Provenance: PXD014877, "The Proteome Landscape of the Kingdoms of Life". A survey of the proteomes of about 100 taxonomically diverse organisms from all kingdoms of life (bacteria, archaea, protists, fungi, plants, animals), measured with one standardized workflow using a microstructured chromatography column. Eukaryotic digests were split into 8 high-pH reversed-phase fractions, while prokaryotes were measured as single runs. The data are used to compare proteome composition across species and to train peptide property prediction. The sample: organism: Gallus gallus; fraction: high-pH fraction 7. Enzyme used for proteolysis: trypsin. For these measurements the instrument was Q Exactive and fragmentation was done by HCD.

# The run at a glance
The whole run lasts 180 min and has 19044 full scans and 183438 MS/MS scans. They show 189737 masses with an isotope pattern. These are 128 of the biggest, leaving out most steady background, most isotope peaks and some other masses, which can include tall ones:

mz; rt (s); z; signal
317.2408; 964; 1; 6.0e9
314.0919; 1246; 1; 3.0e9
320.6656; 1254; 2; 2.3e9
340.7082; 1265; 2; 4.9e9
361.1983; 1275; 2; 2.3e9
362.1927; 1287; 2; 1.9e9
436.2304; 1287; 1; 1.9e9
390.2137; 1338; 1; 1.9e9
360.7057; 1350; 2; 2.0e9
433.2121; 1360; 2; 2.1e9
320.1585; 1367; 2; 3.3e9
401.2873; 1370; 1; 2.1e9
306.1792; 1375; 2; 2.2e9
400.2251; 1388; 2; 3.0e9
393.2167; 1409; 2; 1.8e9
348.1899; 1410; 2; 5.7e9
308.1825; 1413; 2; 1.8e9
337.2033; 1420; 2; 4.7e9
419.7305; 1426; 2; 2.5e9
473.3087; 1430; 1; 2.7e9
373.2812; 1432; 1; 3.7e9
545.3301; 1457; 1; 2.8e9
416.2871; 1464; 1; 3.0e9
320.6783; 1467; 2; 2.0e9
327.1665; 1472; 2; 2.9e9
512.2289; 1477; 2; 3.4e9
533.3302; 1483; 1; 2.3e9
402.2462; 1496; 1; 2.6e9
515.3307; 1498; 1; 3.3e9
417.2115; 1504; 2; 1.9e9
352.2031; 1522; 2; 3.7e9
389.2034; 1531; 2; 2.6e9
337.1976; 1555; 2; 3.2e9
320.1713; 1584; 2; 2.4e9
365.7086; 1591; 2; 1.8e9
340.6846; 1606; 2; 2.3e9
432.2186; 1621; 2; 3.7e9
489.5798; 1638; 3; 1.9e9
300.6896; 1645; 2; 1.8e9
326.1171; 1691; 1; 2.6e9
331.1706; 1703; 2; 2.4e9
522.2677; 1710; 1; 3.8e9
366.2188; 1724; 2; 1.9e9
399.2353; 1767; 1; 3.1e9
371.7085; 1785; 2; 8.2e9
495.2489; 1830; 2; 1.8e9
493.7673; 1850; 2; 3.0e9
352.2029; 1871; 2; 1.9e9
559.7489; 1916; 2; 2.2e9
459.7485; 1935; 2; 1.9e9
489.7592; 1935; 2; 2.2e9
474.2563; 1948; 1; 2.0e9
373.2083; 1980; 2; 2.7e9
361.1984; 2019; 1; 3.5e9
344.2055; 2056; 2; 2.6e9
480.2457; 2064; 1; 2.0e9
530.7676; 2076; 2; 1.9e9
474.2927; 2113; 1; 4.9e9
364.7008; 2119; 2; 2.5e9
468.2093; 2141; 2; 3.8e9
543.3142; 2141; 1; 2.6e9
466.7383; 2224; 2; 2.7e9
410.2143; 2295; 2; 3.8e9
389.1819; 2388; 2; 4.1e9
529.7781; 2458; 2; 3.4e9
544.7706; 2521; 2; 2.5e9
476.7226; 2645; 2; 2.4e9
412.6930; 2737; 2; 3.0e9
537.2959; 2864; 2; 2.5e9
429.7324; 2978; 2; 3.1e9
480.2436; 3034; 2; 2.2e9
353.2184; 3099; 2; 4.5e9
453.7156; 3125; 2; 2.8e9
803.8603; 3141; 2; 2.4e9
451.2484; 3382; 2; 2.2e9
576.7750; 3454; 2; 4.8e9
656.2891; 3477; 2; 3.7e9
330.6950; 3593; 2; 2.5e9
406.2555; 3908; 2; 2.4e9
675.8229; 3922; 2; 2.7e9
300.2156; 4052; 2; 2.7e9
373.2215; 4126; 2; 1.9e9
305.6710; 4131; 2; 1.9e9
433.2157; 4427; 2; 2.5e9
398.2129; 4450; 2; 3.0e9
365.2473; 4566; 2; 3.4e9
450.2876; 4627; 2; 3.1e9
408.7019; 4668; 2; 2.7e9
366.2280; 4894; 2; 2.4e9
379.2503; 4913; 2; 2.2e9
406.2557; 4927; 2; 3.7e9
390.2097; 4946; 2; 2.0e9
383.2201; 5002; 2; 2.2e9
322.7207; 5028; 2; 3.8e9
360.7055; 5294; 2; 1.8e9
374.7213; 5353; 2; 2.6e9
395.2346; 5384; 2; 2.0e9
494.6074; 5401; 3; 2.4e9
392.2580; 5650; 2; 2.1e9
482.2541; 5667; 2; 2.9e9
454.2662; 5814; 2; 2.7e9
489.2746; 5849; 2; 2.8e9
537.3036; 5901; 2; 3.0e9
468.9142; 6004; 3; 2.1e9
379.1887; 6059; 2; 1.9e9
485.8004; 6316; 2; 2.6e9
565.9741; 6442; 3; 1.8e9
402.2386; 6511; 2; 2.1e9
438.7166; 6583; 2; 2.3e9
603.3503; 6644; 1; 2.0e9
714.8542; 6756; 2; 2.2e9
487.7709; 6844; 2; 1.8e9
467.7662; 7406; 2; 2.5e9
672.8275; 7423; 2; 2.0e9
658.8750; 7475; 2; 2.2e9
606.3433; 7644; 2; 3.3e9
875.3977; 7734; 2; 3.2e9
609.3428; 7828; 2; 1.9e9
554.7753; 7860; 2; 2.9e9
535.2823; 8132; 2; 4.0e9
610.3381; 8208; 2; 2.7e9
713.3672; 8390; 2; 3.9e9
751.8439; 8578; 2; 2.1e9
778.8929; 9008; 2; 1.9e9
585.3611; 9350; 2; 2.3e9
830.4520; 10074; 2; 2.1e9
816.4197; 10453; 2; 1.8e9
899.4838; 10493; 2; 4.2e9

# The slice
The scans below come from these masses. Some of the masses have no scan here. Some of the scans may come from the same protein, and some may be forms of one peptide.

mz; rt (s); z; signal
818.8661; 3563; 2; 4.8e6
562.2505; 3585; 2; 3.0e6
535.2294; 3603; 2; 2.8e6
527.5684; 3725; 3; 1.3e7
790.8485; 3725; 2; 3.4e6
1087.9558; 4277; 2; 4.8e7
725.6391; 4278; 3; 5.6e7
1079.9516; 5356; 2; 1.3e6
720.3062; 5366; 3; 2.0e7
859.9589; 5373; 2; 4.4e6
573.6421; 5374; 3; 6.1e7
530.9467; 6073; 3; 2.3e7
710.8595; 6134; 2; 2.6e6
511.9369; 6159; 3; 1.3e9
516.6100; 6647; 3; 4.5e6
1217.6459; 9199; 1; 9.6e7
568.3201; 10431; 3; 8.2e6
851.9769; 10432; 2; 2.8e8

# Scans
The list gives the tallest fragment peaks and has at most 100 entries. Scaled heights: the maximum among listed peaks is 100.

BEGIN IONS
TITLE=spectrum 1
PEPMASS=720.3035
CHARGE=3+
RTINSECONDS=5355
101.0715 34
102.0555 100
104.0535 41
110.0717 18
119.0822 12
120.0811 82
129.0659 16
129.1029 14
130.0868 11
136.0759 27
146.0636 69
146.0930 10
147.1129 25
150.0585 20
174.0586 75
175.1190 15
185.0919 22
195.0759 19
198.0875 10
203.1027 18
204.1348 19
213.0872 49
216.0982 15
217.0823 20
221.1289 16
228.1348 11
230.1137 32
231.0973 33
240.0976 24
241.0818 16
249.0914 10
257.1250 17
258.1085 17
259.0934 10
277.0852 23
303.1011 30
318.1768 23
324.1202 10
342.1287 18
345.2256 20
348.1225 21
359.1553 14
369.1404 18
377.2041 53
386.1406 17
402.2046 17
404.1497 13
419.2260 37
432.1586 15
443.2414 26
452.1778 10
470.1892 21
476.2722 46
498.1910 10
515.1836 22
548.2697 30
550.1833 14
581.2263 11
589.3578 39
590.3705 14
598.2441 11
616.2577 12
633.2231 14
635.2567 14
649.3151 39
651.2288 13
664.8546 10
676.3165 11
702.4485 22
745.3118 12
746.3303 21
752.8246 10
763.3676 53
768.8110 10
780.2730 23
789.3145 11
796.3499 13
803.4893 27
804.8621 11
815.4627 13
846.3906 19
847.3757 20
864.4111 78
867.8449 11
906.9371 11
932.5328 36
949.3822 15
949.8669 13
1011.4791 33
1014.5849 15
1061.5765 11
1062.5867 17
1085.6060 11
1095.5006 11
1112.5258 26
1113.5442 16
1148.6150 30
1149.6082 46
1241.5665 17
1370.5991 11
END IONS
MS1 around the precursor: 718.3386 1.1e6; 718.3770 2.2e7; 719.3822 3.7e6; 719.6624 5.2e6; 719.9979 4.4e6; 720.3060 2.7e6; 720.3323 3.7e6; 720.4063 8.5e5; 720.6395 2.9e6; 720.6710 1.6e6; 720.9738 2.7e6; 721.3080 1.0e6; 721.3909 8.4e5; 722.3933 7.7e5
Fragment assignments: 147.1129 is y1 +K, 204.1348 is y2 +G, 318.1768 is y3 +N, 419.2260 is y4 +T, 548.2697 is y5 +E, 649.3151 is y6 +T, 763.3676 is y7 +N, 864.4111 is y8 +T, 1011.4791 is y9 +F, 1112.5258 is y10 +T, 1241.5665 is y11 +E, 1370.5991 is y12 +E, 174.0586 is b1 +(ac)-M, 303.1011 is b2 +E, 404.1497 is b3 +T, 789.3145 is b6 +EQQ, 129.1029 is y1-H2O, 130.0868 is y1-NH3, 402.2046 is y4-NH3, 746.3303 is y7-NH3, 846.3906 is y8-H2O, 847.3757 is y8-NH3, 1095.5006 is y10-NH3, 804.8621 is y14-H2O²⁺, 386.1406 is b3-H2O, 515.1836 is b4-H2O, 146.0636 is a1, 359.1553 is int. TEQ, 101.0715 is immonium Q, 102.0555 is immonium E, 104.0535 is immonium M, 120.0811 is immonium F
Hits:
- (ac)-METEQQEETFTNTETNGK (probable)
From: Heterogeneous nuclear ribonucleoprotein K (HNRNPK, Q5ZIQ3)
Probable second peptide in the scan: M(ox)EASDTETQSEETLIVTEK [z=3] - 277.0852 is b2, 348.1225 is b3, 377.2041 is y3, 476.2722 is y4, 550.1833 is b5, 589.3578 is y5, 651.2288 is b6, 780.2730 is b7, 803.4893 is y7, 932.5328 is y8, 1061.5765 is y9, 1148.6150 is y10

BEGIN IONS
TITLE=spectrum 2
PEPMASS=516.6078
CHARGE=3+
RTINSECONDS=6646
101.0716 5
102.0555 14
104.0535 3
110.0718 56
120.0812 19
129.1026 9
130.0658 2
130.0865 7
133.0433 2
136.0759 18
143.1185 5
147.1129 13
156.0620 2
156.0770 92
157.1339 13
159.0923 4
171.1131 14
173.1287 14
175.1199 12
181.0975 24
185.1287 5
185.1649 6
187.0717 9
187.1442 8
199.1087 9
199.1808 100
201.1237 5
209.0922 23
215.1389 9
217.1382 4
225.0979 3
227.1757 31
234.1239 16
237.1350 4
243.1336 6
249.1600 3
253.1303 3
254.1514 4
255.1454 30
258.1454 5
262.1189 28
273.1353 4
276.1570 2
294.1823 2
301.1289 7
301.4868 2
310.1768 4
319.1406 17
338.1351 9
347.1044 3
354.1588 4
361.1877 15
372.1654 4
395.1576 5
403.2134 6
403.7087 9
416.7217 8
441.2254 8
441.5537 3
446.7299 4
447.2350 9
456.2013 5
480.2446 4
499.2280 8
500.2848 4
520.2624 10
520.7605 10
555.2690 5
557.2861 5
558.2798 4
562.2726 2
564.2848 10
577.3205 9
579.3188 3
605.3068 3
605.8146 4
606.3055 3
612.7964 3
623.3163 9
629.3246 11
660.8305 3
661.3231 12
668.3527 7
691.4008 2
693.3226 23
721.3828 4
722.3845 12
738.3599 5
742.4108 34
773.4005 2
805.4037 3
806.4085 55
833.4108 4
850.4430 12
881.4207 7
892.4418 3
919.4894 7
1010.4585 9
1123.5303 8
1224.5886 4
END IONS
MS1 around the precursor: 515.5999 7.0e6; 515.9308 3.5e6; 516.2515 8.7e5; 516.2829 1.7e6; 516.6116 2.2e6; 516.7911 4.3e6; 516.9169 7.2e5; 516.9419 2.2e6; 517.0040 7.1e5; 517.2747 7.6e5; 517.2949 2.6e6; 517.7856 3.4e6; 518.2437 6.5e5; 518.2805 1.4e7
Fragment assignments: 147.1129 is y1 +K, 310.1768 is y2 +Y, 447.2350 is y3 +H, 738.3599 is y5 +YQ, 881.4207 is y6 +E(me), 1010.4585 is y7 +E, 1123.5303 is y8 +L, 562.2726 is y8²⁺, 1224.5886 is y9 +T, 612.7964 is y9²⁺, 661.3231 is y10²⁺ +P, 227.1757 is b2 +II, 129.1026 is y1-H2O, 130.0865 is y1-NH3, 557.2861 is y4-H2O, 199.1808 is a2, 101.0716 is immonium Q, 102.0555 is immonium E, 110.0718 is immonium H, 136.0759 is immonium Y
Hits:
- IIPTLEE(me)YQHYK (likely)
From: Heterogeneous nuclear ribonucleoprotein K (HNRNPK, Q5ZIQ3), if the peptide is right

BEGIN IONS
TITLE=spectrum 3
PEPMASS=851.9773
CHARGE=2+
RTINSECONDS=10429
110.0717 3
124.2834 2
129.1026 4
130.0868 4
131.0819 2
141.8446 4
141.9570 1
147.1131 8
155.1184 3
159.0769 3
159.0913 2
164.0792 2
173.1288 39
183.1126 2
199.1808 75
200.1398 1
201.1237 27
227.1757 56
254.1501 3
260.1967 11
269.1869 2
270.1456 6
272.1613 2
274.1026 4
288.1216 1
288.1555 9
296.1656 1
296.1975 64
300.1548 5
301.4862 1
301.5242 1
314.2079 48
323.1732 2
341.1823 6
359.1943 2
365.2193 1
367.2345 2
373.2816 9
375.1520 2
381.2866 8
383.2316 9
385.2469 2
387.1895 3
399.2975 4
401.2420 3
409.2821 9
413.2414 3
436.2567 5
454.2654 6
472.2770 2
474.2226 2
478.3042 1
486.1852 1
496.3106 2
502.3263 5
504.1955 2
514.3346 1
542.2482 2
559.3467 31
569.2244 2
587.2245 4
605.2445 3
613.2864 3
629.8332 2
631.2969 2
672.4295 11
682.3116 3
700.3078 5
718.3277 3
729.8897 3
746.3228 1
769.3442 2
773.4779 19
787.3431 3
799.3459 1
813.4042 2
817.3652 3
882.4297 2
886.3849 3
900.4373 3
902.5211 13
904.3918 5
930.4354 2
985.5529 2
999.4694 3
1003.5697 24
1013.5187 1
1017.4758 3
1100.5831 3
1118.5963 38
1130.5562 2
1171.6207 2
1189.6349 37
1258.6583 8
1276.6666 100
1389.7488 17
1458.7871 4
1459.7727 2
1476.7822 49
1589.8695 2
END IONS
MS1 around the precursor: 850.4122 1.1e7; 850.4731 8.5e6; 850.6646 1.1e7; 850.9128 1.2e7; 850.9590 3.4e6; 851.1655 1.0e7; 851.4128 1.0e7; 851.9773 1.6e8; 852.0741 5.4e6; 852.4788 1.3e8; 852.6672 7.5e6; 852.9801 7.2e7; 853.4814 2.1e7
Fragment assignments: 147.1131 is y1 +K, 260.1967 is y2 +L, 373.2816 is y3 +I, 502.3263 is y4 +E, 559.3467 is y5 +G, 672.4295 is y6 +I, 773.4779 is y7 +T, 902.5211 is y8 +E, 1003.5697 is y9 +T, 1118.5963 is y10 +D, 1189.6349 is y11 +A, 1276.6666 is y12 +S, 1389.7488 is y13 +I, 1476.7822 is y14 +S, 1589.8695 is y15 +L, 227.1757 is b2 +IL, 314.2079 is b3 +S, 129.1026 is y1-H2O, 130.0868 is y1-NH3, 985.5529 is y9-H2O, 1100.5831 is y10-H2O, 1171.6207 is y11-H2O, 1258.6583 is y12-H2O, 629.8332 is y12-H2O²⁺, 729.8897 is y14-H2O²⁺, 296.1975 is b3-H2O, 409.2821 is b4-H2O, 496.3106 is b5-H2O, 1013.5187 is b10-H2O, 199.1808 is a2, 131.0819 is int. SA-CO, 159.0769 is int. SA, 173.1288 is int. LS-CO, 183.1126 is int. LS-H2O, 201.1237 is int. LS, 254.1501 is int. ISA-H2O, 270.1456 is int. SIS-H2O, 272.1613 is int. ISA, 274.1026 is int. SAD, 288.1216 is int. ADT, 288.1555 is int. SIS, 300.1548 is int. IGE, 359.1943 is int. SISA, 375.1520 is int. SADT, 387.1895 is int. ISAD, 401.2420 is int. LSIS, 413.2414 is int. IGEI
Hits:
- ILSISADTETIGEILK (confident)
From: Heterogeneous nuclear ribonucleoprotein K (HNRNPK, Q5ZIQ3)

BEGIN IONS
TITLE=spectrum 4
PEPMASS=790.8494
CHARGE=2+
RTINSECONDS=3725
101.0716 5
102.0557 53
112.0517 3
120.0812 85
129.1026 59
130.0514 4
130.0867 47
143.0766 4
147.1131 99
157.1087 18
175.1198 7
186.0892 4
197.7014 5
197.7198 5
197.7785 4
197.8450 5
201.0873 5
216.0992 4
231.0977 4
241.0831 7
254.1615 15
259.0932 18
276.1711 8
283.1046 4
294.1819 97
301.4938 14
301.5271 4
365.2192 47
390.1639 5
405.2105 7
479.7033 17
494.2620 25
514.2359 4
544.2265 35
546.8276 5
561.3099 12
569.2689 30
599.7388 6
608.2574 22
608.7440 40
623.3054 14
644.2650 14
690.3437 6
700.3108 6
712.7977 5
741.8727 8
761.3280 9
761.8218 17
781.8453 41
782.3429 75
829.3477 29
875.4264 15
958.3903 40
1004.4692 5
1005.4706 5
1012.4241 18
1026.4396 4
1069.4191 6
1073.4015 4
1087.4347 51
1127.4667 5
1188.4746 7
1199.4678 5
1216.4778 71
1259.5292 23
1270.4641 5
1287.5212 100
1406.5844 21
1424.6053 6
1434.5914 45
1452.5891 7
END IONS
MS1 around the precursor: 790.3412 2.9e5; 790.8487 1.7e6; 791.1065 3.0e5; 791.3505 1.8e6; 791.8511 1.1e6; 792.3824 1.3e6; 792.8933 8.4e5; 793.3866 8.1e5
Fragment assignments: 147.1131 is y1 +K, 294.1819 is y2 +F, 365.2192 is y3 +A, 494.2620 is y4 +Q(deam), 623.3054 is y5 +E, 1012.4241 is y8 +MEE, 1127.4667 is y9 +D, 1424.6053 is y12 +PAE, 712.7977 is y12²⁺, 254.1615 is b2 +RP, 569.2689 is b5 +AED, 700.3108 is b6 +M, 829.3477 is b7 +E, 958.3903 is b8 +E, 479.7033 is b8²⁺, 1087.4347 is b9 +E, 544.2265 is b9²⁺, 1216.4778 is b10 +Q(deam), 608.7440 is b10²⁺, 1287.5212 is b11 +A, 644.2650 is b11²⁺, 1434.5914 is b12 +F, 129.1026 is y1-H2O, 130.0867 is y1-NH3, 276.1711 is y2-H2O, 1406.5844 is y12-H2O, 1069.4191 is b9-H2O, 1199.4678 is b10-NH3, 599.7388 is b10-H2O²⁺, 1259.5292 is a11, 781.8453 is precursor-H2O²⁺, 782.3429 is precursor-NH3²⁺, 201.0873 is int. AE, 231.0977 is int. EE-CO, 241.0831 is int. EE-H2O, 259.0932 is int. EE, 102.0557 is immonium E, 120.0812 is immonium F
Hits:
- RPAEDMEEEQ(deam)AFK (confident)
From: Heterogeneous nuclear ribonucleoprotein K (HNRNPK, Q5ZIQ3)

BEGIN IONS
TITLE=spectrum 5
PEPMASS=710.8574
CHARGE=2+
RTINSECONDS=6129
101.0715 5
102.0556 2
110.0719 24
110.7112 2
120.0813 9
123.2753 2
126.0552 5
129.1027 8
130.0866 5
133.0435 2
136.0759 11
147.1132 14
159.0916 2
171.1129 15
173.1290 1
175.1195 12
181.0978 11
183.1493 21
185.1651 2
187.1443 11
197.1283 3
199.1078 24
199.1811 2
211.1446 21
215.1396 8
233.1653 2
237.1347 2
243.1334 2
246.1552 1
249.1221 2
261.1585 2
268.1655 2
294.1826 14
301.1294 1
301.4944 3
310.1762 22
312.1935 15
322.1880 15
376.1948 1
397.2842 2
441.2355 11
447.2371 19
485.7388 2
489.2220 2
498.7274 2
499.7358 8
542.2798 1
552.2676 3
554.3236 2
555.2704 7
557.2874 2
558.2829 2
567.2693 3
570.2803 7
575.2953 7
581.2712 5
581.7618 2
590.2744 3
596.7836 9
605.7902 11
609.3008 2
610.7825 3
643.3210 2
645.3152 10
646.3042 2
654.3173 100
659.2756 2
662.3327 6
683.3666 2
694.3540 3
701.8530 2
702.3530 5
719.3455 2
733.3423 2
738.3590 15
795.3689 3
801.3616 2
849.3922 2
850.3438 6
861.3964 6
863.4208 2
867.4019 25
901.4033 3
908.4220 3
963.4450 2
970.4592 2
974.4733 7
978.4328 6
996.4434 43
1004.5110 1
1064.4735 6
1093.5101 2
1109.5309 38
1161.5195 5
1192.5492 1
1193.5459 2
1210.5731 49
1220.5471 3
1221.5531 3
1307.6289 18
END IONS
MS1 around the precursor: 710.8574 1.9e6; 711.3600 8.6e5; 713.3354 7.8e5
Fragment assignments: 147.1132 is y1 +K, 310.1762 is y2 +Y, 447.2371 is y3 +H, 575.2953 is y4 +Q, 738.3590 is y5 +Y, 867.4019 is y6 +E, 996.4434 is y7 +E, 498.7274 is y7²⁺, 1109.5309 is y8 +L, 555.2704 is y8²⁺, 1210.5731 is y9 +T, 605.7902 is y9²⁺, 1307.6289 is y10 +P, 654.3173 is y10²⁺, 211.1446 is b2 +IP, 312.1935 is b3 +T, 554.3236 is b5 +LE, 683.3666 is b6 +E, 974.4733 is b8 +YQ, 129.1027 is y1-H2O, 130.0866 is y1-NH3, 557.2874 is y4-H2O, 849.3922 is y6-H2O, 978.4328 is y7-H2O, 1192.5492 is y9-H2O, 1193.5459 is y9-NH3, 596.7836 is y9-H2O²⁺, 645.3152 is y10-H2O²⁺, 294.1826 is b3-H2O, 183.1493 is a2, 701.8530 is precursor-H2O²⁺, 702.3530 is precursor-NH3²⁺, 171.1129 is int. PT-CO, 181.0978 is int. PT-H2O, 187.1443 is int. TL-CO, 197.1283 is int. TL-H2O, 199.1078 is int. PT, 215.1396 is int. TL, 243.1334 is int. LE, 301.1294 is int. HY, 441.2355 is int. PTLE, 570.2803 is int. PTLEE, 733.3423 is int. PTLEEY, 101.0715 is immonium Q, 102.0556 is immonium E, 110.0719 is immonium H, 136.0759 is immonium Y
Hits:
- IPTLEEYQHYK (confident)
From: Heterogeneous nuclear ribonucleoprotein K (HNRNPK, Q5ZIQ3)

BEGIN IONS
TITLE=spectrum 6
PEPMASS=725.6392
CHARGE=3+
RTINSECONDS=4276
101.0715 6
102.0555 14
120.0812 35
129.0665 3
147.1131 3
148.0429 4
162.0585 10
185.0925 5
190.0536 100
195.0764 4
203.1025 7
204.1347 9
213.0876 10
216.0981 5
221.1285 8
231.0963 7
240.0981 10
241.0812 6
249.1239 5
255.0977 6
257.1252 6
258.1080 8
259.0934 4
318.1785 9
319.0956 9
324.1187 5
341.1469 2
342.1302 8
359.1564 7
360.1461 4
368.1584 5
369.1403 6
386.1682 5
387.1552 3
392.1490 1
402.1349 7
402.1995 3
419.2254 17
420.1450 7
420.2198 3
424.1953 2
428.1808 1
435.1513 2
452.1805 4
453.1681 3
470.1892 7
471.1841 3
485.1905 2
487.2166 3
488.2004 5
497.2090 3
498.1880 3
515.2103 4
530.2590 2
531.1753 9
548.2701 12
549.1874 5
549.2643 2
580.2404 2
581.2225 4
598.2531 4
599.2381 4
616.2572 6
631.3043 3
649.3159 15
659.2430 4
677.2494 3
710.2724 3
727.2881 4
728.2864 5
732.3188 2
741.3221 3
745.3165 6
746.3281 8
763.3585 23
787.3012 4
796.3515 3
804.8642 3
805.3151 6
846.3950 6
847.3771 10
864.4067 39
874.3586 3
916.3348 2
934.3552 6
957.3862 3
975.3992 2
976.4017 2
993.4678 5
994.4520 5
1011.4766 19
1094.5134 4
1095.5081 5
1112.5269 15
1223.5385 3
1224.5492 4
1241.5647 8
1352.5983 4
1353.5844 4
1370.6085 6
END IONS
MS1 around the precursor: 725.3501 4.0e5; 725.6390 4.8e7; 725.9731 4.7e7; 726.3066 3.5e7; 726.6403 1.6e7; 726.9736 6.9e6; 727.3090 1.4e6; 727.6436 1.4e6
Compared with scan 1, this peptide measures about 16.01 Da heavier. Shared peaks include that scan's y5, y6, y7, y8, y9, y10, y11 and y12.
Fragment assignments: 147.1131 is y1 +K, 204.1347 is y2 +G, 318.1785 is y3 +N, 419.2254 is y4 +T, 548.2701 is y5 +E, 649.3159 is y6 +T, 763.3585 is y7 +N, 864.4067 is y8 +T, 1011.4766 is y9 +F, 1112.5269 is y10 +T, 1241.5647 is y11 +E, 1370.6085 is y12 +E, 190.0536 is b1 +(ac)-M(ox), 319.0956 is b2 +E, 420.1450 is b3 +T, 549.1874 is b4 +E, 677.2494 is b5 +Q, 934.3552 is b7 +QE, 402.1995 is y4-NH3, 530.2590 is y5-H2O, 631.3043 is y6-H2O, 746.3281 is y7-NH3, 846.3950 is y8-H2O, 847.3771 is y8-NH3, 424.1953 is y8-NH3²⁺, 993.4678 is y9-H2O, 994.4520 is y9-NH3, 1094.5134 is y10-H2O, 1095.5081 is y10-NH3, 1224.5492 is y11-NH3, 1352.5983 is y12-H2O, 1353.5844 is y12-NH3, 741.3221 is y13-NH3²⁺, 804.8642 is y14-H2O²⁺, 255.0977 is b2-CH4SO, 402.1349 is b3-H2O, 485.1905 is b4-CH4SO, 531.1753 is b4-H2O, 787.3012 is b6-H2O, 916.3348 is b7-H2O, 162.0585 is a1, 392.1490 is a3, 203.1025 is int. ET-CO, 213.0876 is int. ET-H2O, 216.0981 is int. TN, 221.1285 is int. TF-CO, 231.0963 is int. ET, 240.0981 is int. EQ-H2O, 241.0812 is int. EE-H2O, 249.1239 is int. TF, 257.1252 is int. QQ, 258.1080 is int. EQ, 259.0934 is int. EE, 341.1469 is int. TEQ-H2O, 359.1564 is int. TEQ, 368.1584 is int. EQQ-H2O, 369.1403 is int. QEE-H2O, 386.1682 is int. EQQ, 387.1552 is int. QEE, 487.2166 is int. TEQQ, 488.2004 is int. ETEQ, 515.2103 is int. EQQE, 101.0715 is immonium Q, 102.0555 is immonium E, 120.0812 is immonium F
Hits:
- (ac)-M(ox)ETEQQEETFTNTETNGK (confident)
From: Heterogeneous nuclear ribonucleoprotein K (HNRNPK, Q5ZIQ3)

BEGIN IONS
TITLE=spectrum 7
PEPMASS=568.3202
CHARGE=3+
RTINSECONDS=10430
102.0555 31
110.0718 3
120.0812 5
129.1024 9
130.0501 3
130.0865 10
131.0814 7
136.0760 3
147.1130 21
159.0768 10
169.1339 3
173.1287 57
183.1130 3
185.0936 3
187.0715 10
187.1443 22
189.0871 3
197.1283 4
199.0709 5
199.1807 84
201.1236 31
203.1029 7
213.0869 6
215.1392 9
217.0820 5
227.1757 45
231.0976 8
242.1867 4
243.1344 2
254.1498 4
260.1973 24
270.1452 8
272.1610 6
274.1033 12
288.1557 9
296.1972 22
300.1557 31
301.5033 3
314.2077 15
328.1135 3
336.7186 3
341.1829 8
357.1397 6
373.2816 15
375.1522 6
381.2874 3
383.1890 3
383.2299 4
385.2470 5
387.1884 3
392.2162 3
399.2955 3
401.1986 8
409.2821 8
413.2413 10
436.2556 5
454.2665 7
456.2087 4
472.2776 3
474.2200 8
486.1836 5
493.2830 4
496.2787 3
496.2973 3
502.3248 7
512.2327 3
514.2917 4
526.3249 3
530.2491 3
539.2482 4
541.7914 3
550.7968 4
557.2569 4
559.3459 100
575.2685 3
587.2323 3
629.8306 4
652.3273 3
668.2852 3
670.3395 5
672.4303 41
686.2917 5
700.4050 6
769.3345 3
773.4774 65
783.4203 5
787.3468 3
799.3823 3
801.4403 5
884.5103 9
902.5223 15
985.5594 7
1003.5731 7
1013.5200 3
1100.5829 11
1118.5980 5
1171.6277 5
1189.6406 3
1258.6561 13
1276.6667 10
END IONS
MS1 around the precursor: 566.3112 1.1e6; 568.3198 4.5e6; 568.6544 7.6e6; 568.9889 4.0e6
The same neutral mass as scan 3, at another charge and at about the same time. Recurring here: that scan's y5, y6, y7, y8, y9, y10, y11 and y12.
Fragment assignments: 147.1130 is y1 +K, 260.1973 is y2 +L, 373.2816 is y3 +I, 187.1443 is y3²⁺, 502.3248 is y4 +E, 559.3459 is y5 +G, 672.4303 is y6 +I, 336.7186 is y6²⁺, 773.4774 is y7 +T, 902.5223 is y8 +E, 1003.5731 is y9 +T, 1118.5980 is y10 +D, 1189.6406 is y11 +A, 1276.6667 is y12 +S, 227.1757 is b2 +IL, 314.2077 is b3 +S, 801.4403 is b8, 129.1024 is y1-H2O, 130.0865 is y1-NH3, 242.1867 is y2-H2O, 884.5103 is y8-H2O, 985.5594 is y9-H2O, 493.2830 is y9-H2O²⁺, 1100.5829 is y10-H2O, 550.7968 is y10-H2O²⁺, 1171.6277 is y11-H2O, 1258.6561 is y12-H2O, 629.8306 is y12-H2O²⁺, 296.1972 is b3-H2O, 409.2821 is b4-H2O, 783.4203 is b8-H2O, 1013.5200 is b10-H2O, 199.1807 is a2, 131.0814 is int. SA-CO, 159.0768 is int. SA, 173.1287 is int. LS-CO, 183.1130 is int. LS-H2O, 187.0715 is int. AD, 189.0871 is int. DT-CO, 197.1283 is int. TI-H2O, 199.0709 is int. DT-H2O, 201.1236 is int. LS, 203.1029 is int. TE-CO, 213.0869 is int. TE-H2O, 215.1392 is int. TI, 217.0820 is int. DT, 231.0976 is int. TE, 243.1344 is int. EI, 254.1498 is int. ISA-H2O, 270.1452 is int. SIS-H2O, 272.1610 is int. ISA, 274.1033 is int. SAD, 288.1557 is int. SIS, 300.1557 is int. IGE, 375.1522 is int. SADT, 387.1884 is int. ISAD, 413.2413 is int. IGEI, 102.0555 is immonium E
Hits:
- ILSISADTETIGEILK (confident)
From: Heterogeneous nuclear ribonucleoprotein K (HNRNPK, Q5ZIQ3)

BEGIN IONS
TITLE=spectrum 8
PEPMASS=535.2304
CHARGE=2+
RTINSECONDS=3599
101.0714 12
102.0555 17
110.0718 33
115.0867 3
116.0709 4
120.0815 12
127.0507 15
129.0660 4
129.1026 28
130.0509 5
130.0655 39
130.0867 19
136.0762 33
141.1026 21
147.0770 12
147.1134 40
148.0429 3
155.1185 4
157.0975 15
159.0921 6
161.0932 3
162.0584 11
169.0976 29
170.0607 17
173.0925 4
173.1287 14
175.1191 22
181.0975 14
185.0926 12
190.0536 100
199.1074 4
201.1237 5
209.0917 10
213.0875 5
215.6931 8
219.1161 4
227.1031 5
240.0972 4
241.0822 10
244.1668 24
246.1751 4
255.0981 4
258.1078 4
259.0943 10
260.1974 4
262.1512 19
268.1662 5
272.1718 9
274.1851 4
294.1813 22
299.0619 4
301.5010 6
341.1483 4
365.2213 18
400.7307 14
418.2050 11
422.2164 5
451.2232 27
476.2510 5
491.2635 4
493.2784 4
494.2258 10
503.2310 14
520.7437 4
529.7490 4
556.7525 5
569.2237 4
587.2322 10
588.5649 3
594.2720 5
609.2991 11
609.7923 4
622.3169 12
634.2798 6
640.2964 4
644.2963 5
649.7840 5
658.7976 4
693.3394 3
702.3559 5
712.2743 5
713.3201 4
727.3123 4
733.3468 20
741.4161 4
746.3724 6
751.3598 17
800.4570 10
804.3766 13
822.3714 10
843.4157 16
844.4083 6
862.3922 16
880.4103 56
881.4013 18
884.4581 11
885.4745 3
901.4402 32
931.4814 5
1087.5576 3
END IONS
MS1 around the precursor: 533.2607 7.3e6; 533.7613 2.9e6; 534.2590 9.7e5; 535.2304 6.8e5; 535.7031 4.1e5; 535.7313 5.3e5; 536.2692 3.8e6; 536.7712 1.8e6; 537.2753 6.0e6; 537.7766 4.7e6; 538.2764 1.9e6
Relative to scan 4, this peptide measures about 511.24 Da lighter. Recurring here: scan 4's y1, y2 and y3.
Fragment assignments: 147.1134 is y1 +K, 294.1813 is y2 +F, 365.2213 is y3 +A, 493.2784 is y4 +Q, 622.3169 is y5 +E, 751.3598 is y6 +E, 880.4103 is y7 +E, 190.0536 is b1 +(ac)-M(ox), 129.1026 is y1-H2O, 130.0867 is y1-NH3, 476.2510 is y4-NH3, 733.3468 is y6-H2O, 862.3922 is y7-H2O, 255.0981 is b2-CH4SO, 162.0584 is a1, 503.2310 is precursor-CH4SO²⁺, 101.0714 is immonium Q, 102.0555 is immonium E, 120.0815 is immonium F
Hits:
- (ac)-M(ox)EEEQAFK (confident)
From: Heterogeneous nuclear ribonucleoprotein K (HNRNPK, Q5ZIQ3)

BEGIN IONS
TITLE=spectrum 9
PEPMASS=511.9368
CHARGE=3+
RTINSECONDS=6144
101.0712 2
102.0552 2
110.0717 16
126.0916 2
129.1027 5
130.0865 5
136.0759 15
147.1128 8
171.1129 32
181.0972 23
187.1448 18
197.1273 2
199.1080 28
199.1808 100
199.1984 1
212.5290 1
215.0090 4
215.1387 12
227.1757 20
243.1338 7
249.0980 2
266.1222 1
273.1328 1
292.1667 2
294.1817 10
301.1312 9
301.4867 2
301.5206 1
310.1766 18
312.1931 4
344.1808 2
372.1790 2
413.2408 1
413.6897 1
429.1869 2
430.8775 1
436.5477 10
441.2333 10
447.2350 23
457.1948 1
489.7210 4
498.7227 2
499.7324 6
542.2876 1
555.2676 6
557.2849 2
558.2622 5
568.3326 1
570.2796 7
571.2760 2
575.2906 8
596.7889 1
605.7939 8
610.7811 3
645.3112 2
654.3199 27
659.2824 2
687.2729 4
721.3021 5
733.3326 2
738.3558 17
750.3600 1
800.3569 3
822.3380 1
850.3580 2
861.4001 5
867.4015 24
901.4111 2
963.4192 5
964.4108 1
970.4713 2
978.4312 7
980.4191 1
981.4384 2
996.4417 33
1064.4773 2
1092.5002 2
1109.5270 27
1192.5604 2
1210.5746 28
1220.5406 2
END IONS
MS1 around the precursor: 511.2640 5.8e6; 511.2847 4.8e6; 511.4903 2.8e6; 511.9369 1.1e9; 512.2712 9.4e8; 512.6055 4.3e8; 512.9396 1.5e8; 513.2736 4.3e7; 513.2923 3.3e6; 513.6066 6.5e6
Relative to scan 5, the neutral mass is about 113.09 Da heavier. Recurring here: scan 5's y6, y7, y7²⁺, y8, y8²⁺, y9, y9²⁺ and y10²⁺.
Fragment assignments: 147.1128 is y1 +K, 310.1766 is y2 +Y, 447.2350 is y3 +H, 575.2906 is y4 +Q, 738.3558 is y5 +Y, 867.4015 is y6 +E, 996.4417 is y7 +E, 498.7227 is y7²⁺, 1109.5270 is y8 +L, 555.2676 is y8²⁺, 1210.5746 is y9 +T, 605.7939 is y9²⁺, 654.3199 is y10²⁺ +P, 436.5477 is y10³⁺, 227.1757 is b2 +II, 129.1027 is y1-H2O, 130.0865 is y1-NH3, 292.1667 is y2-H2O, 557.2849 is y4-H2O, 558.2622 is y4-NH3, 978.4312 is y7-H2O, 489.7210 is y7-H2O²⁺, 1092.5002 is y8-NH3, 1192.5604 is y9-H2O, 596.7889 is y9-H2O²⁺, 645.3112 is y10-H2O²⁺, 199.1808 is a2, 171.1129 is int. PT-CO, 181.0972 is int. PT-H2O, 187.1448 is int. TL-CO, 197.1273 is int. TL-H2O, 199.1080 is int. PT, 215.1387 is int. TL, 243.1338 is int. LE, 273.1328 is int. HY-CO, 294.1817 is int. IPT-H2O, 301.1312 is int. HY, 312.1931 is int. IPT, 344.1808 is int. TLE, 372.1790 is int. LEE, 429.1869 is int. YQH, 441.2333 is int. PTLE, 570.2796 is int. PTLEE, 101.0712 is immonium Q, 102.0552 is immonium E, 110.0717 is immonium H, 136.0759 is immonium Y
Hits:
- IIPTLEEYQHYK (confident)
From: Heterogeneous nuclear ribonucleoprotein K (HNRNPK, Q5ZIQ3)

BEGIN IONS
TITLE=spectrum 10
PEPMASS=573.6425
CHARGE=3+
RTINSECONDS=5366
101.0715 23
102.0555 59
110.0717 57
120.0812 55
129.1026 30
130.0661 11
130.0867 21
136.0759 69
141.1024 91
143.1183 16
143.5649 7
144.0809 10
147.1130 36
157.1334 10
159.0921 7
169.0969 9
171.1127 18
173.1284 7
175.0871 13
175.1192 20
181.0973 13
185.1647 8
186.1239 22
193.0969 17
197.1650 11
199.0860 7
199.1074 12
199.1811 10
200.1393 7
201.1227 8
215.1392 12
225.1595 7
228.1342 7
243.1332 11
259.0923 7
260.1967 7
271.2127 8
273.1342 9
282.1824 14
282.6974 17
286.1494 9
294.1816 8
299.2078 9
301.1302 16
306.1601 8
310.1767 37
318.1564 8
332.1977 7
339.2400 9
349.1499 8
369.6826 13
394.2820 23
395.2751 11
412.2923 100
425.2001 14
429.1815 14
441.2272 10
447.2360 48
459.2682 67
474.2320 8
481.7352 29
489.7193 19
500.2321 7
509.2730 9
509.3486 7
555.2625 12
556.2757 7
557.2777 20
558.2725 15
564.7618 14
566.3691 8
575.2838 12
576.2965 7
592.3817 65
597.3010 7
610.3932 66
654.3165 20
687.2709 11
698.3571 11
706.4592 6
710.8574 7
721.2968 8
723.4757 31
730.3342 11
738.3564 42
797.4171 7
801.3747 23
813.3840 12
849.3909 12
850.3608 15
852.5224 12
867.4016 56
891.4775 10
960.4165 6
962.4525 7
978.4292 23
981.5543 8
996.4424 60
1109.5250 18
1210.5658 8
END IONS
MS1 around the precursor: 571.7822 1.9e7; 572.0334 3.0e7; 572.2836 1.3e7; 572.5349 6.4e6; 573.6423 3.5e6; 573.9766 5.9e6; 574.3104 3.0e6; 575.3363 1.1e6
Compared with scan 9, the neutral mass is about 185.12 Da heavier. The peaks in common include scan 9's y3, y5, y6, y7, y8, y8²⁺, y9 and y10²⁺. Moved by the same mass: that scan's b2 to 412.2923 (b3 here).
Fragment assignments: 147.1130 is y1 +K, 310.1767 is y2 +Y, 447.2360 is y3 +H, 738.3564 is y5 +YQ, 369.6826 is y5²⁺, 867.4016 is y6 +E, 996.4424 is y7 +E, 1109.5250 is y8 +L, 555.2625 is y8²⁺, 1210.5658 is y9 +T, 654.3165 is y10²⁺ +P, 710.8574 is y11²⁺ +I, 299.2078 is b2 +K(cam)I, 412.2923 is b3 +I, 509.3486 is b4 +P, 610.3932 is b5 +T, 723.4757 is b6 +L, 852.5224 is b7 +E, 981.5543 is b8 +E, 129.1026 is y1-H2O, 130.0867 is y1-NH3, 558.2725 is y4-NH3, 849.3909 is y6-H2O, 425.2001 is y6-H2O²⁺, 978.4292 is y7-H2O, 489.7193 is y7-H2O²⁺, 282.1824 is b2-NH3, 141.1024 is b2-H2O²⁺, 394.2820 is b3-H2O, 592.3817 is b5-H2O, 271.2127 is a2, 171.1127 is int. PT-CO, 181.0973 is int. PT-H2O, 199.1074 is int. PT, 215.1392 is int. TL, 243.1332 is int. LE, 259.0923 is int. EE, 273.1342 is int. HY-CO, 301.1302 is int. HY, 101.0715 is immonium Q, 102.0555 is immonium E, 110.0717 is immonium H, 136.0759 is immonium Y
Hits:
- K(cam)IIPTLEEYQHYK (likely)
- (cam)-KIIPTLEEYQHYK (unlikely)
From: Heterogeneous nuclear ribonucleoprotein K (HNRNPK, Q5ZIQ3)

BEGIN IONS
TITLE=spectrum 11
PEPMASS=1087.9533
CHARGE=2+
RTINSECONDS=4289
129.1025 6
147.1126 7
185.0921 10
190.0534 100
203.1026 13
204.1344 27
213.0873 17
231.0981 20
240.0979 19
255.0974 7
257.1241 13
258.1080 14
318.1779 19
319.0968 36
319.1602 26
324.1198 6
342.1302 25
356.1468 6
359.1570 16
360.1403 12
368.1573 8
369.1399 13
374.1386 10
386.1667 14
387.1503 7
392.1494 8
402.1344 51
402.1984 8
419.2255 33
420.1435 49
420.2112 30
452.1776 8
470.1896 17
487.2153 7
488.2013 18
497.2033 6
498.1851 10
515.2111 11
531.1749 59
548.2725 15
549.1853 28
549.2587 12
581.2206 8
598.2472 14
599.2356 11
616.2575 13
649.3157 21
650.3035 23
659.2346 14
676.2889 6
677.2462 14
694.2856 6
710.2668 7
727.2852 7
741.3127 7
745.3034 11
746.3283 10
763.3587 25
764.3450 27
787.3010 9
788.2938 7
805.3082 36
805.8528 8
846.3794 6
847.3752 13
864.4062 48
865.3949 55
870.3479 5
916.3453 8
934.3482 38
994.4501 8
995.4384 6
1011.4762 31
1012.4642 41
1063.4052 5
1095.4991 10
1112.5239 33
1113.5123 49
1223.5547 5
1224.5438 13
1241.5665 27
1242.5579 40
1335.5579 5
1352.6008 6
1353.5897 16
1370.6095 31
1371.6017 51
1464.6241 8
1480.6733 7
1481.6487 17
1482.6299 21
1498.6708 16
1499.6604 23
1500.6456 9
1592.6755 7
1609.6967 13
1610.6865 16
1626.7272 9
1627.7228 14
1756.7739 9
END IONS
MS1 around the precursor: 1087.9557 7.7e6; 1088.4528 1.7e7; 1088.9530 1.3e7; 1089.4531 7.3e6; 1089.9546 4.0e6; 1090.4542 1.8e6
The same neutral mass as scan 6, in a different charge state and at about the same time. The peaks in common include that scan's y5, y6, y7, y8, y9, y10, y11 and y12.
Fragment assignments: 147.1126 is y1 +K, 204.1344 is y2 +G, 318.1779 is y3 +N, 419.2255 is y4 +T, 548.2725 is y5 +E, 649.3157 is y6 +T, 763.3587 is y7 +N, 864.4062 is y8 +T, 1011.4762 is y9 +F, 1112.5239 is y10 +T, 1241.5665 is y11 +E, 1370.6095 is y12 +E, 1498.6708 is y13 +Q, 1626.7272 is y14 +Q, 190.0534 is b1 +(ac)-M(ox), 319.0968 is b2 +E, 420.1435 is b3 +T, 549.1853 is b4 +E, 677.2462 is b5 +Q, 805.3082 is b6 +Q, 934.3482 is b7 +E, 129.1025 is y1-H2O, 402.1984 is y4-NH3, 746.3283 is y7-NH3, 847.3752 is y8-NH3, 994.4501 is y9-NH3, 1095.4991 is y10-NH3, 1223.5547 is y11-H2O, 1224.5438 is y11-NH3, 1352.6008 is y12-H2O, 1353.5897 is y12-NH3, 1481.6487 is y13-NH3, 1609.6967 is y14-NH3, 255.0974 is b2-CH4SO, 356.1468 is b3-CH4SO, 402.1344 is b3-H2O, 531.1749 is b4-H2O, 659.2346 is b5-H2O, 787.3010 is b6-H2O, 870.3479 is b7-CH4SO, 916.3453 is b7-H2O, 392.1494 is a3, 203.1026 is int. ET-CO, 213.0873 is int. ET-H2O, 231.0981 is int. ET, 240.0979 is int. EQ-H2O, 257.1241 is int. QQ, 258.1080 is int. EQ, 342.1302 is int. ETE-H2O, 359.1570 is int. TEQ, 360.1403 is int. ETE, 368.1573 is int. EQQ-H2O, 369.1399 is int. QEE-H2O, 386.1667 is int. EQQ, 387.1503 is int. QEE, 487.2153 is int. TEQQ, 488.2013 is int. ETEQ, 515.2111 is int. EQQE, 1371.6017 is y12 M+1, 1610.6865 is y14-NH3 M+1, 1627.7228 is y14 M+1
Hits:
- (ac)-M(ox)ETEQQEETFTNTETNGK (confident)
From: Heterogeneous nuclear ribonucleoprotein K (HNRNPK, Q5ZIQ3)

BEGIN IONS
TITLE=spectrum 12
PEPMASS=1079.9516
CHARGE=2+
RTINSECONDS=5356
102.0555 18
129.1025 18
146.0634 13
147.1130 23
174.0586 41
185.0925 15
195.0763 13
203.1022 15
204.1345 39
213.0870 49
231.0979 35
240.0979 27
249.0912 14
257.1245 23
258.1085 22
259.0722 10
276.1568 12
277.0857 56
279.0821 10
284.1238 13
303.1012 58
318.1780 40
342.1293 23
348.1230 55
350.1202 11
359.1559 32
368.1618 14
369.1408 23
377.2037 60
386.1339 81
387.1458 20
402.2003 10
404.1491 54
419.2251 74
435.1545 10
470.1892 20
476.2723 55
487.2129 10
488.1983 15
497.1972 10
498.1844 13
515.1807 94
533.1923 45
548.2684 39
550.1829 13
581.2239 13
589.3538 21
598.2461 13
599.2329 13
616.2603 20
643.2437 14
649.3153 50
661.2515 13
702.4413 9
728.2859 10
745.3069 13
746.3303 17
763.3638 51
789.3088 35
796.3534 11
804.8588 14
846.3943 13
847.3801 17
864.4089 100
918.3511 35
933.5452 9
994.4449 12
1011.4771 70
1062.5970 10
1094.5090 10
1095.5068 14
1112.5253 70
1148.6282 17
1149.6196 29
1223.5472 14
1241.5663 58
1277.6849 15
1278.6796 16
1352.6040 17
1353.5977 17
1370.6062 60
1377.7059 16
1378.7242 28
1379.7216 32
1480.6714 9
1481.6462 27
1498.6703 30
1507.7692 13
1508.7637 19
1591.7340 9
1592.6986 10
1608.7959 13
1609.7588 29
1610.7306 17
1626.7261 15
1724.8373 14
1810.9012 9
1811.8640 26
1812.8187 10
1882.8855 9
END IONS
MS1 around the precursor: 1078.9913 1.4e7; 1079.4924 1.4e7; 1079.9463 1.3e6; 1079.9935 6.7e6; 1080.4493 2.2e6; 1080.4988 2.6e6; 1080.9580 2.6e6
The same neutral mass as scan 1, in a different charge state and at about the same time. Recurring here: scan 1's y5, y6, y7, y8, y9, y10, y11 and y12.
Fragment assignments: 147.1130 is y1 +K, 204.1345 is y2 +G, 318.1780 is y3 +N, 419.2251 is y4 +T, 548.2684 is y5 +E, 649.3153 is y6 +T, 763.3638 is y7 +N, 864.4089 is y8 +T, 1011.4771 is y9 +F, 1112.5253 is y10 +T, 1241.5663 is y11 +E, 1370.6062 is y12 +E, 1498.6703 is y13 +Q, 1626.7261 is y14 +Q, 174.0586 is b1 +(ac)-M, 303.1012 is b2 +E, 404.1491 is b3 +T, 533.1923 is b4 +E, 661.2515 is b5 +Q, 789.3088 is b6 +Q, 918.3511 is b7 +E, 129.1025 is y1-H2O, 402.2003 is y4-NH3, 746.3303 is y7-NH3, 846.3943 is y8-H2O, 847.3801 is y8-NH3, 994.4449 is y9-NH3, 1094.5090 is y10-H2O, 1095.5068 is y10-NH3, 1223.5472 is y11-H2O, 1352.6040 is y12-H2O, 1481.6462 is y13-NH3, 804.8588 is y14-H2O²⁺, 515.1807 is b4-H2O, 643.2437 is b5-H2O, 146.0634 is a1, 203.1022 is int. ET-CO, 213.0870 is int. ET-H2O, 231.0979 is int. ET, 240.0979 is int. EQ-H2O, 257.1245 is int. QQ, 258.1085 is int. EQ, 359.1559 is int. TEQ, 487.2129 is int. TEQQ, 488.1983 is int. ETEQ, 102.0555 is immonium E, 1353.5977 is y12-H2O M+1
Hits:
- (ac)-METEQQEETFTNTETNGK (probable)
From: Heterogeneous nuclear ribonucleoprotein K (HNRNPK, Q5ZIQ3)
Probable second peptide in the scan: M(ox)EASDTETQSEETLIVTEK [z=2] - 276.1568 is y2, 277.0857 is b2, 348.1230 is b3, 377.2037 is y3, 435.1545 is b4, 476.2723 is y4, 550.1829 is b5, 589.3538 is y5, 702.4413 is y6, 1377.7059 is y12

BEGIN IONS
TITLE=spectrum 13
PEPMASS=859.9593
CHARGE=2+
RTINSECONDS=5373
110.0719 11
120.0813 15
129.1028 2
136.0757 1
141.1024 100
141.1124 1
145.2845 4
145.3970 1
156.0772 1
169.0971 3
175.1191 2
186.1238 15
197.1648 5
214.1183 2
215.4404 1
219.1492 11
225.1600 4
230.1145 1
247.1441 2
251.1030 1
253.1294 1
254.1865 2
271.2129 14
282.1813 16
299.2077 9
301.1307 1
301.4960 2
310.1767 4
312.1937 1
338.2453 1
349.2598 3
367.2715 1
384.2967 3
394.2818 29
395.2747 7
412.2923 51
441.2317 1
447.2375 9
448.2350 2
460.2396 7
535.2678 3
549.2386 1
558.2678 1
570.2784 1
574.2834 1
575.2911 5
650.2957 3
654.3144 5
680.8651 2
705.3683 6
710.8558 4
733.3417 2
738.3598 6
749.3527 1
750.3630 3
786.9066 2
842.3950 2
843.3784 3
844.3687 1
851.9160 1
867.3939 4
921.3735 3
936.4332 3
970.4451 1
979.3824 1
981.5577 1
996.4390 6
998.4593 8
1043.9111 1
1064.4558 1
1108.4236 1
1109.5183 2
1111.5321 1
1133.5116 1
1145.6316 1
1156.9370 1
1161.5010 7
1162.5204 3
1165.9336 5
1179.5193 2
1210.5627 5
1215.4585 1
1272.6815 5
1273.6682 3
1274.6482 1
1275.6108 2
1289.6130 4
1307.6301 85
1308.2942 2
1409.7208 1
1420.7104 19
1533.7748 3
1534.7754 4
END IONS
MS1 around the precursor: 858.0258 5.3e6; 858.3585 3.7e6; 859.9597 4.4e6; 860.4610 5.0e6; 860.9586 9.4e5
Against scan 9, the neutral mass is about 185.12 Da heavier. Shared peaks include scan 9's y3, y4, y5, y6, y7, y8, y9 and y10²⁺. Shifted by that mass: that scan's b2 to 412.2923 (b3 here).
Fragment assignments: 310.1767 is y2 +YK, 447.2375 is y3 +H, 575.2911 is y4 +Q, 738.3598 is y5 +Y, 867.3939 is y6 +E, 996.4390 is y7 +E, 1109.5183 is y8 +L, 1210.5627 is y9 +T, 1307.6301 is y10 +P, 654.3144 is y10²⁺, 1420.7104 is y11 +I, 710.8558 is y11²⁺, 1533.7748 is y12 +I, 299.2077 is b2 +K(cam)I, 412.2923 is b3 +I, 981.5577 is b8, 1272.6815 is b10 +YQ, 1409.7208 is b11 +H, 705.3683 is b11²⁺, 786.9066 is b12²⁺ +Y, 129.1028 is y1-H2O, 558.2678 is y4-NH3, 1289.6130 is y10-H2O, 282.1813 is b2-NH3, 394.2818 is b3-H2O, 271.2129 is a2, 384.2967 is a3, 301.1307 is int. HY, 441.2317 is int. PTLE, 570.2784 is int. PTLEE, 733.3417 is int. PTLEEY, 110.0719 is immonium H, 136.0757 is immonium Y, 1534.7754 is y12 M+1
Hits:
- K(cam)IIPTLEEYQHYK (likely)
- (cam)-KIIPTLEEYQHYK (unlikely)
From: Heterogeneous nuclear ribonucleoprotein K (HNRNPK, Q5ZIQ3)

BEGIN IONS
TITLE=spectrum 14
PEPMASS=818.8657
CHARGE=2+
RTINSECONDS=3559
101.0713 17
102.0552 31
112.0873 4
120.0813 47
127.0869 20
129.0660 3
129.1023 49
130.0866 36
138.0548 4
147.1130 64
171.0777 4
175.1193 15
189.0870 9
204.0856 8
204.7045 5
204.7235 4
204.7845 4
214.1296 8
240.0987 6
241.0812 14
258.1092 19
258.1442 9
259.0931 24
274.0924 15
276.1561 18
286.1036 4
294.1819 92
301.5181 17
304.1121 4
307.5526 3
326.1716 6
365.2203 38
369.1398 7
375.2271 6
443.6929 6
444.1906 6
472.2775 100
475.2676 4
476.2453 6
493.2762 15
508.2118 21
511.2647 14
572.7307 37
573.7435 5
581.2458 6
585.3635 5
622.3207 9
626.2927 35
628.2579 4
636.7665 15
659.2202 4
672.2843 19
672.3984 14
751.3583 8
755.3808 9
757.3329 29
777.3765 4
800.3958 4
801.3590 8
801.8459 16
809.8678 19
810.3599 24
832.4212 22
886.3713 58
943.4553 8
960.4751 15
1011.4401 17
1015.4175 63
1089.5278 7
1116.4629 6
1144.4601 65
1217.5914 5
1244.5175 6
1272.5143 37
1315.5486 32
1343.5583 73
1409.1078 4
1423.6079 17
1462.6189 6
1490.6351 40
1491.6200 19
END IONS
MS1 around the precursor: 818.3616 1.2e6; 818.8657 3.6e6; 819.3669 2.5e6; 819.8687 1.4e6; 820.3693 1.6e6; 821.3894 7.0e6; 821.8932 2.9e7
Against scan 4, this peptide measures about 56.03 Da heavier. Recurring here: scan 4's y1, y2 and y3. Shifted by that mass, divided by the ion's charge: scan 4's b10 to 1272.5143, b10²⁺ to 636.7665, b11 to 1343.5583, b11²⁺ to 672.2843, b12 to 1490.6351.
Fragment assignments: 147.1130 is y1 +K, 294.1819 is y2 +F, 365.2203 is y3 +A, 493.2762 is y4 +Q, 622.3207 is y5 +E, 751.3583 is y6 +E, 1011.4401 is y8 +ME, 628.2579 is y10²⁺ +ED, 1423.6079 is y12 +PA, 214.1296 is b1 +(cam)-R, 511.2647 is b4 +PAE, 626.2927 is b5 +D, 757.3329 is b6 +M, 886.3713 is b7 +E, 443.6929 is b7²⁺, 1015.4175 is b8 +E, 508.2118 is b8²⁺, 1144.4601 is b9 +E, 572.7307 is b9²⁺, 1272.5143 is b10 +Q, 636.7665 is b10²⁺, 1343.5583 is b11 +A, 672.2843 is b11²⁺, 1490.6351 is b12 +F, 129.1023 is y1-H2O, 130.0866 is y1-NH3, 475.2676 is y4-H2O, 476.2453 is y4-NH3, 1116.4629 is a9, 1244.5175 is a10, 809.8678 is precursor-H2O²⁺, 810.3599 is precursor-NH3²⁺, 240.0987 is int. EQ-H2O, 241.0812 is int. EE-H2O, 258.1092 is int. EQ, 259.0931 is int. EE, 101.0713 is immonium Q, 102.0552 is immonium E, 112.0873 is immonium R-NH3, 120.0813 is immonium F, 444.1906 is b7²⁺ M+1
Hits:
- (cam)-RPAEDMEEEQAFK (likely)
From: Heterogeneous nuclear ribonucleoprotein K (HNRNPK, Q5ZIQ3), if the peptide is right

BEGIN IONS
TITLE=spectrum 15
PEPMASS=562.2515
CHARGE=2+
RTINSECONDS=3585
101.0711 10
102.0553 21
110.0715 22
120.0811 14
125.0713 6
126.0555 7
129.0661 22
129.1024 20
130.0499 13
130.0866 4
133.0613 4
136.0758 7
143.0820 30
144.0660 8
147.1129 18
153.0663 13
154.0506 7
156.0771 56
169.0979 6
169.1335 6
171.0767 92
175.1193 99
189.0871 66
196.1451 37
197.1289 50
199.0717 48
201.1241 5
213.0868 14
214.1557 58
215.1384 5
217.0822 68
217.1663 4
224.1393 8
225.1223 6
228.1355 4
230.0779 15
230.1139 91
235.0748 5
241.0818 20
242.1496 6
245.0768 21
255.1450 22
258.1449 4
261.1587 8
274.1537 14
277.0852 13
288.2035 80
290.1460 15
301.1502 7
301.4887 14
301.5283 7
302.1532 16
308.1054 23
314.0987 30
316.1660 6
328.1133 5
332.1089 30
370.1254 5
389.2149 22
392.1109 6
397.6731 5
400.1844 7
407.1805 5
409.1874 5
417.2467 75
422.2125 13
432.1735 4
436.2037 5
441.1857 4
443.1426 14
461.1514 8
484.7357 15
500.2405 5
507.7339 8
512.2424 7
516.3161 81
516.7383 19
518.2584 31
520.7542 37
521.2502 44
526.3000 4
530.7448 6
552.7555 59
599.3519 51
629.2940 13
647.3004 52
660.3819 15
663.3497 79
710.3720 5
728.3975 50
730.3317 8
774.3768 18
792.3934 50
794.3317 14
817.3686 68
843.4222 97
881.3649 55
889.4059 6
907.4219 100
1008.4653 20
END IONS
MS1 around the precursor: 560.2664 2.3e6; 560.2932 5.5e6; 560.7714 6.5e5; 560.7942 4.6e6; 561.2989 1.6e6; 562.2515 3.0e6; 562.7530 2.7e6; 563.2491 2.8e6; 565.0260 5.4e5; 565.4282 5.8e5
Fragment assignments: 175.1193 is y1 +R, 288.2035 is y2 +L, 417.2467 is y3 +E, 516.3161 is y4 +V, 663.3497 is y5 +M(ox), 792.3934 is y6 +E, 907.4219 is y7 +D, 1008.4653 is y8 +T, 217.0822 is b2 +N(deam)T, 332.1089 is b3 +D, 461.1514 is b4 +E, 599.3519 is y5-CH4SO, 728.3975 is y6-CH4SO, 774.3768 is y6-H2O, 843.4222 is y7-CH4SO, 889.4059 is y7-H2O, 199.0717 is b2-H2O, 314.0987 is b3-H2O, 443.1426 is b4-H2O, 189.0871 is a2, 392.1109 is int. DEM(ox), 102.0553 is immonium E
Hits:
- N(deam)TDEM(ox)VELR (confident)
From: Heterogeneous nuclear ribonucleoprotein K (HNRNPK, Q5ZIQ3)

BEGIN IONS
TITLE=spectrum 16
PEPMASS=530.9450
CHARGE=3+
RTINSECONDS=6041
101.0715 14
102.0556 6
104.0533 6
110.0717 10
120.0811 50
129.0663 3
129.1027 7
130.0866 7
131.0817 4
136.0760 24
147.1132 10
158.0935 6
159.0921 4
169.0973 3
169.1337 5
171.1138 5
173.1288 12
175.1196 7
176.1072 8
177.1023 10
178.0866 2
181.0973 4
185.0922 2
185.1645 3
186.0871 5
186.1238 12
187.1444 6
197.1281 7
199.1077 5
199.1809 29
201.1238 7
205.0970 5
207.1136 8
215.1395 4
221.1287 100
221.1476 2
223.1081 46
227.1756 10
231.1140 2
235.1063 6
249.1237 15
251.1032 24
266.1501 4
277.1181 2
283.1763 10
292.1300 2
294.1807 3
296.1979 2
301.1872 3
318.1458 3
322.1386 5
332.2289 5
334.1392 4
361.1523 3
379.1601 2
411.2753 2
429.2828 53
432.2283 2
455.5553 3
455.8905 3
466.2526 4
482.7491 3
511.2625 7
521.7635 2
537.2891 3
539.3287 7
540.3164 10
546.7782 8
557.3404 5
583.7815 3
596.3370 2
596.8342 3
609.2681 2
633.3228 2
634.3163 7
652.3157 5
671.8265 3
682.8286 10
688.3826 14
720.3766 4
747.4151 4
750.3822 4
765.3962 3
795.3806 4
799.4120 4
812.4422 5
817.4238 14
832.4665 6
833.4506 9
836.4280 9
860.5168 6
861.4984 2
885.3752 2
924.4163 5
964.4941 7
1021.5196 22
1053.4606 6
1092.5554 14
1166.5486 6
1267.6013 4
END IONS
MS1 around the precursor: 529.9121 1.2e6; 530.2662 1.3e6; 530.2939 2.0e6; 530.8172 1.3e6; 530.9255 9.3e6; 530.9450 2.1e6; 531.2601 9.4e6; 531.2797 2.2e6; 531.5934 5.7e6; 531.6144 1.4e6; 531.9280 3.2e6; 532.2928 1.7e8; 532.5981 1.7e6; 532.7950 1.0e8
Against scan 9, the neutral mass is about 57.02 Da heavier. Shared peaks include scan 9's b2 and y1. Shifted by that mass, divided by the ion's charge: scan 9's y5 to 795.3806, y6 to 924.4163, y7 to 1053.4606, y8 to 1166.5486, y8²⁺ to 583.7815.
Fragment assignments: 147.1132 is y1 +K, 795.3806 is y5, 924.4163 is y6 +E, 1053.4606 is y7 +E, 1166.5486 is y8 +L, 583.7815 is y8²⁺, 1267.6013 is y9 +T, 682.8286 is y10²⁺ +P, 455.5553 is y10³⁺, 227.1756 is b2 +II, 129.1027 is y1-H2O, 130.0866 is y1-NH3, 199.1809 is a2, 101.0715 is immonium Q, 102.0556 is immonium E, 110.0717 is immonium H, 136.0760 is immonium Y, 455.8905 is y10³⁺ M+1
Hits:
- IIPTLEEYQH(cam)YK (likely)
From: Heterogeneous nuclear ribonucleoprotein K (HNRNPK, Q5ZIQ3), if the peptide is right

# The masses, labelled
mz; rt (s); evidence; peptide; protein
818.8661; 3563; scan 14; (cam)-RPAEDMEEEQAFK (uncertain); HNRNPK, if the peptide is right
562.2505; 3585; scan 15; N(deam)TDEM(ox)VELR; HNRNPK
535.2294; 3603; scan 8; (ac)-M(ox)EEEQAFK; HNRNPK
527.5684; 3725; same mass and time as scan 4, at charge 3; RPAEDMEEEQ(deam)AFK; HNRNPK
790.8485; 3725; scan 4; RPAEDMEEEQ(deam)AFK; HNRNPK
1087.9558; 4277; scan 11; (ac)-M(ox)ETEQQEETFTNTETNGK; HNRNPK
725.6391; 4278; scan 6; (ac)-M(ox)ETEQQEETFTNTETNGK; HNRNPK
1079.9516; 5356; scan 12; (ac)-METEQQEETFTNTETNGK; HNRNPK
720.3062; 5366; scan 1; (ac)-METEQQEETFTNTETNGK; HNRNPK
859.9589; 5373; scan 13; K(cam)IIPTLEEYQHYK (site uncertain); HNRNPK
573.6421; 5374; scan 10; K(cam)IIPTLEEYQHYK (site uncertain); HNRNPK
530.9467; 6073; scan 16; IIPTLEEYQH(cam)YK (uncertain); HNRNPK, if the peptide is right
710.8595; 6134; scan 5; IPTLEEYQHYK; HNRNPK
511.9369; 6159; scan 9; IIPTLEEYQHYK; HNRNPK
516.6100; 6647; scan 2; IIPTLEE(me)YQHYK (uncertain); HNRNPK, if the peptide is right
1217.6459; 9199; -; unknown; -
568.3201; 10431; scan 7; ILSISADTETIGEILK; HNRNPK
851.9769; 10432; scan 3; ILSISADTETIGEILK; HNRNPK

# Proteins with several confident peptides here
- Scans 1, 3, 4, 5, 6, 7, 8, 9, 10, 11, 12, 13 and 15: 8 peptides of Heterogeneous nuclear ribonucleoprotein K (HNRNPK, Q5ZIQ3). These scans cover residues 1-31, 35-43 and 84-112 of its 427 residues. Scans 2, 14 and 16 may belong here too.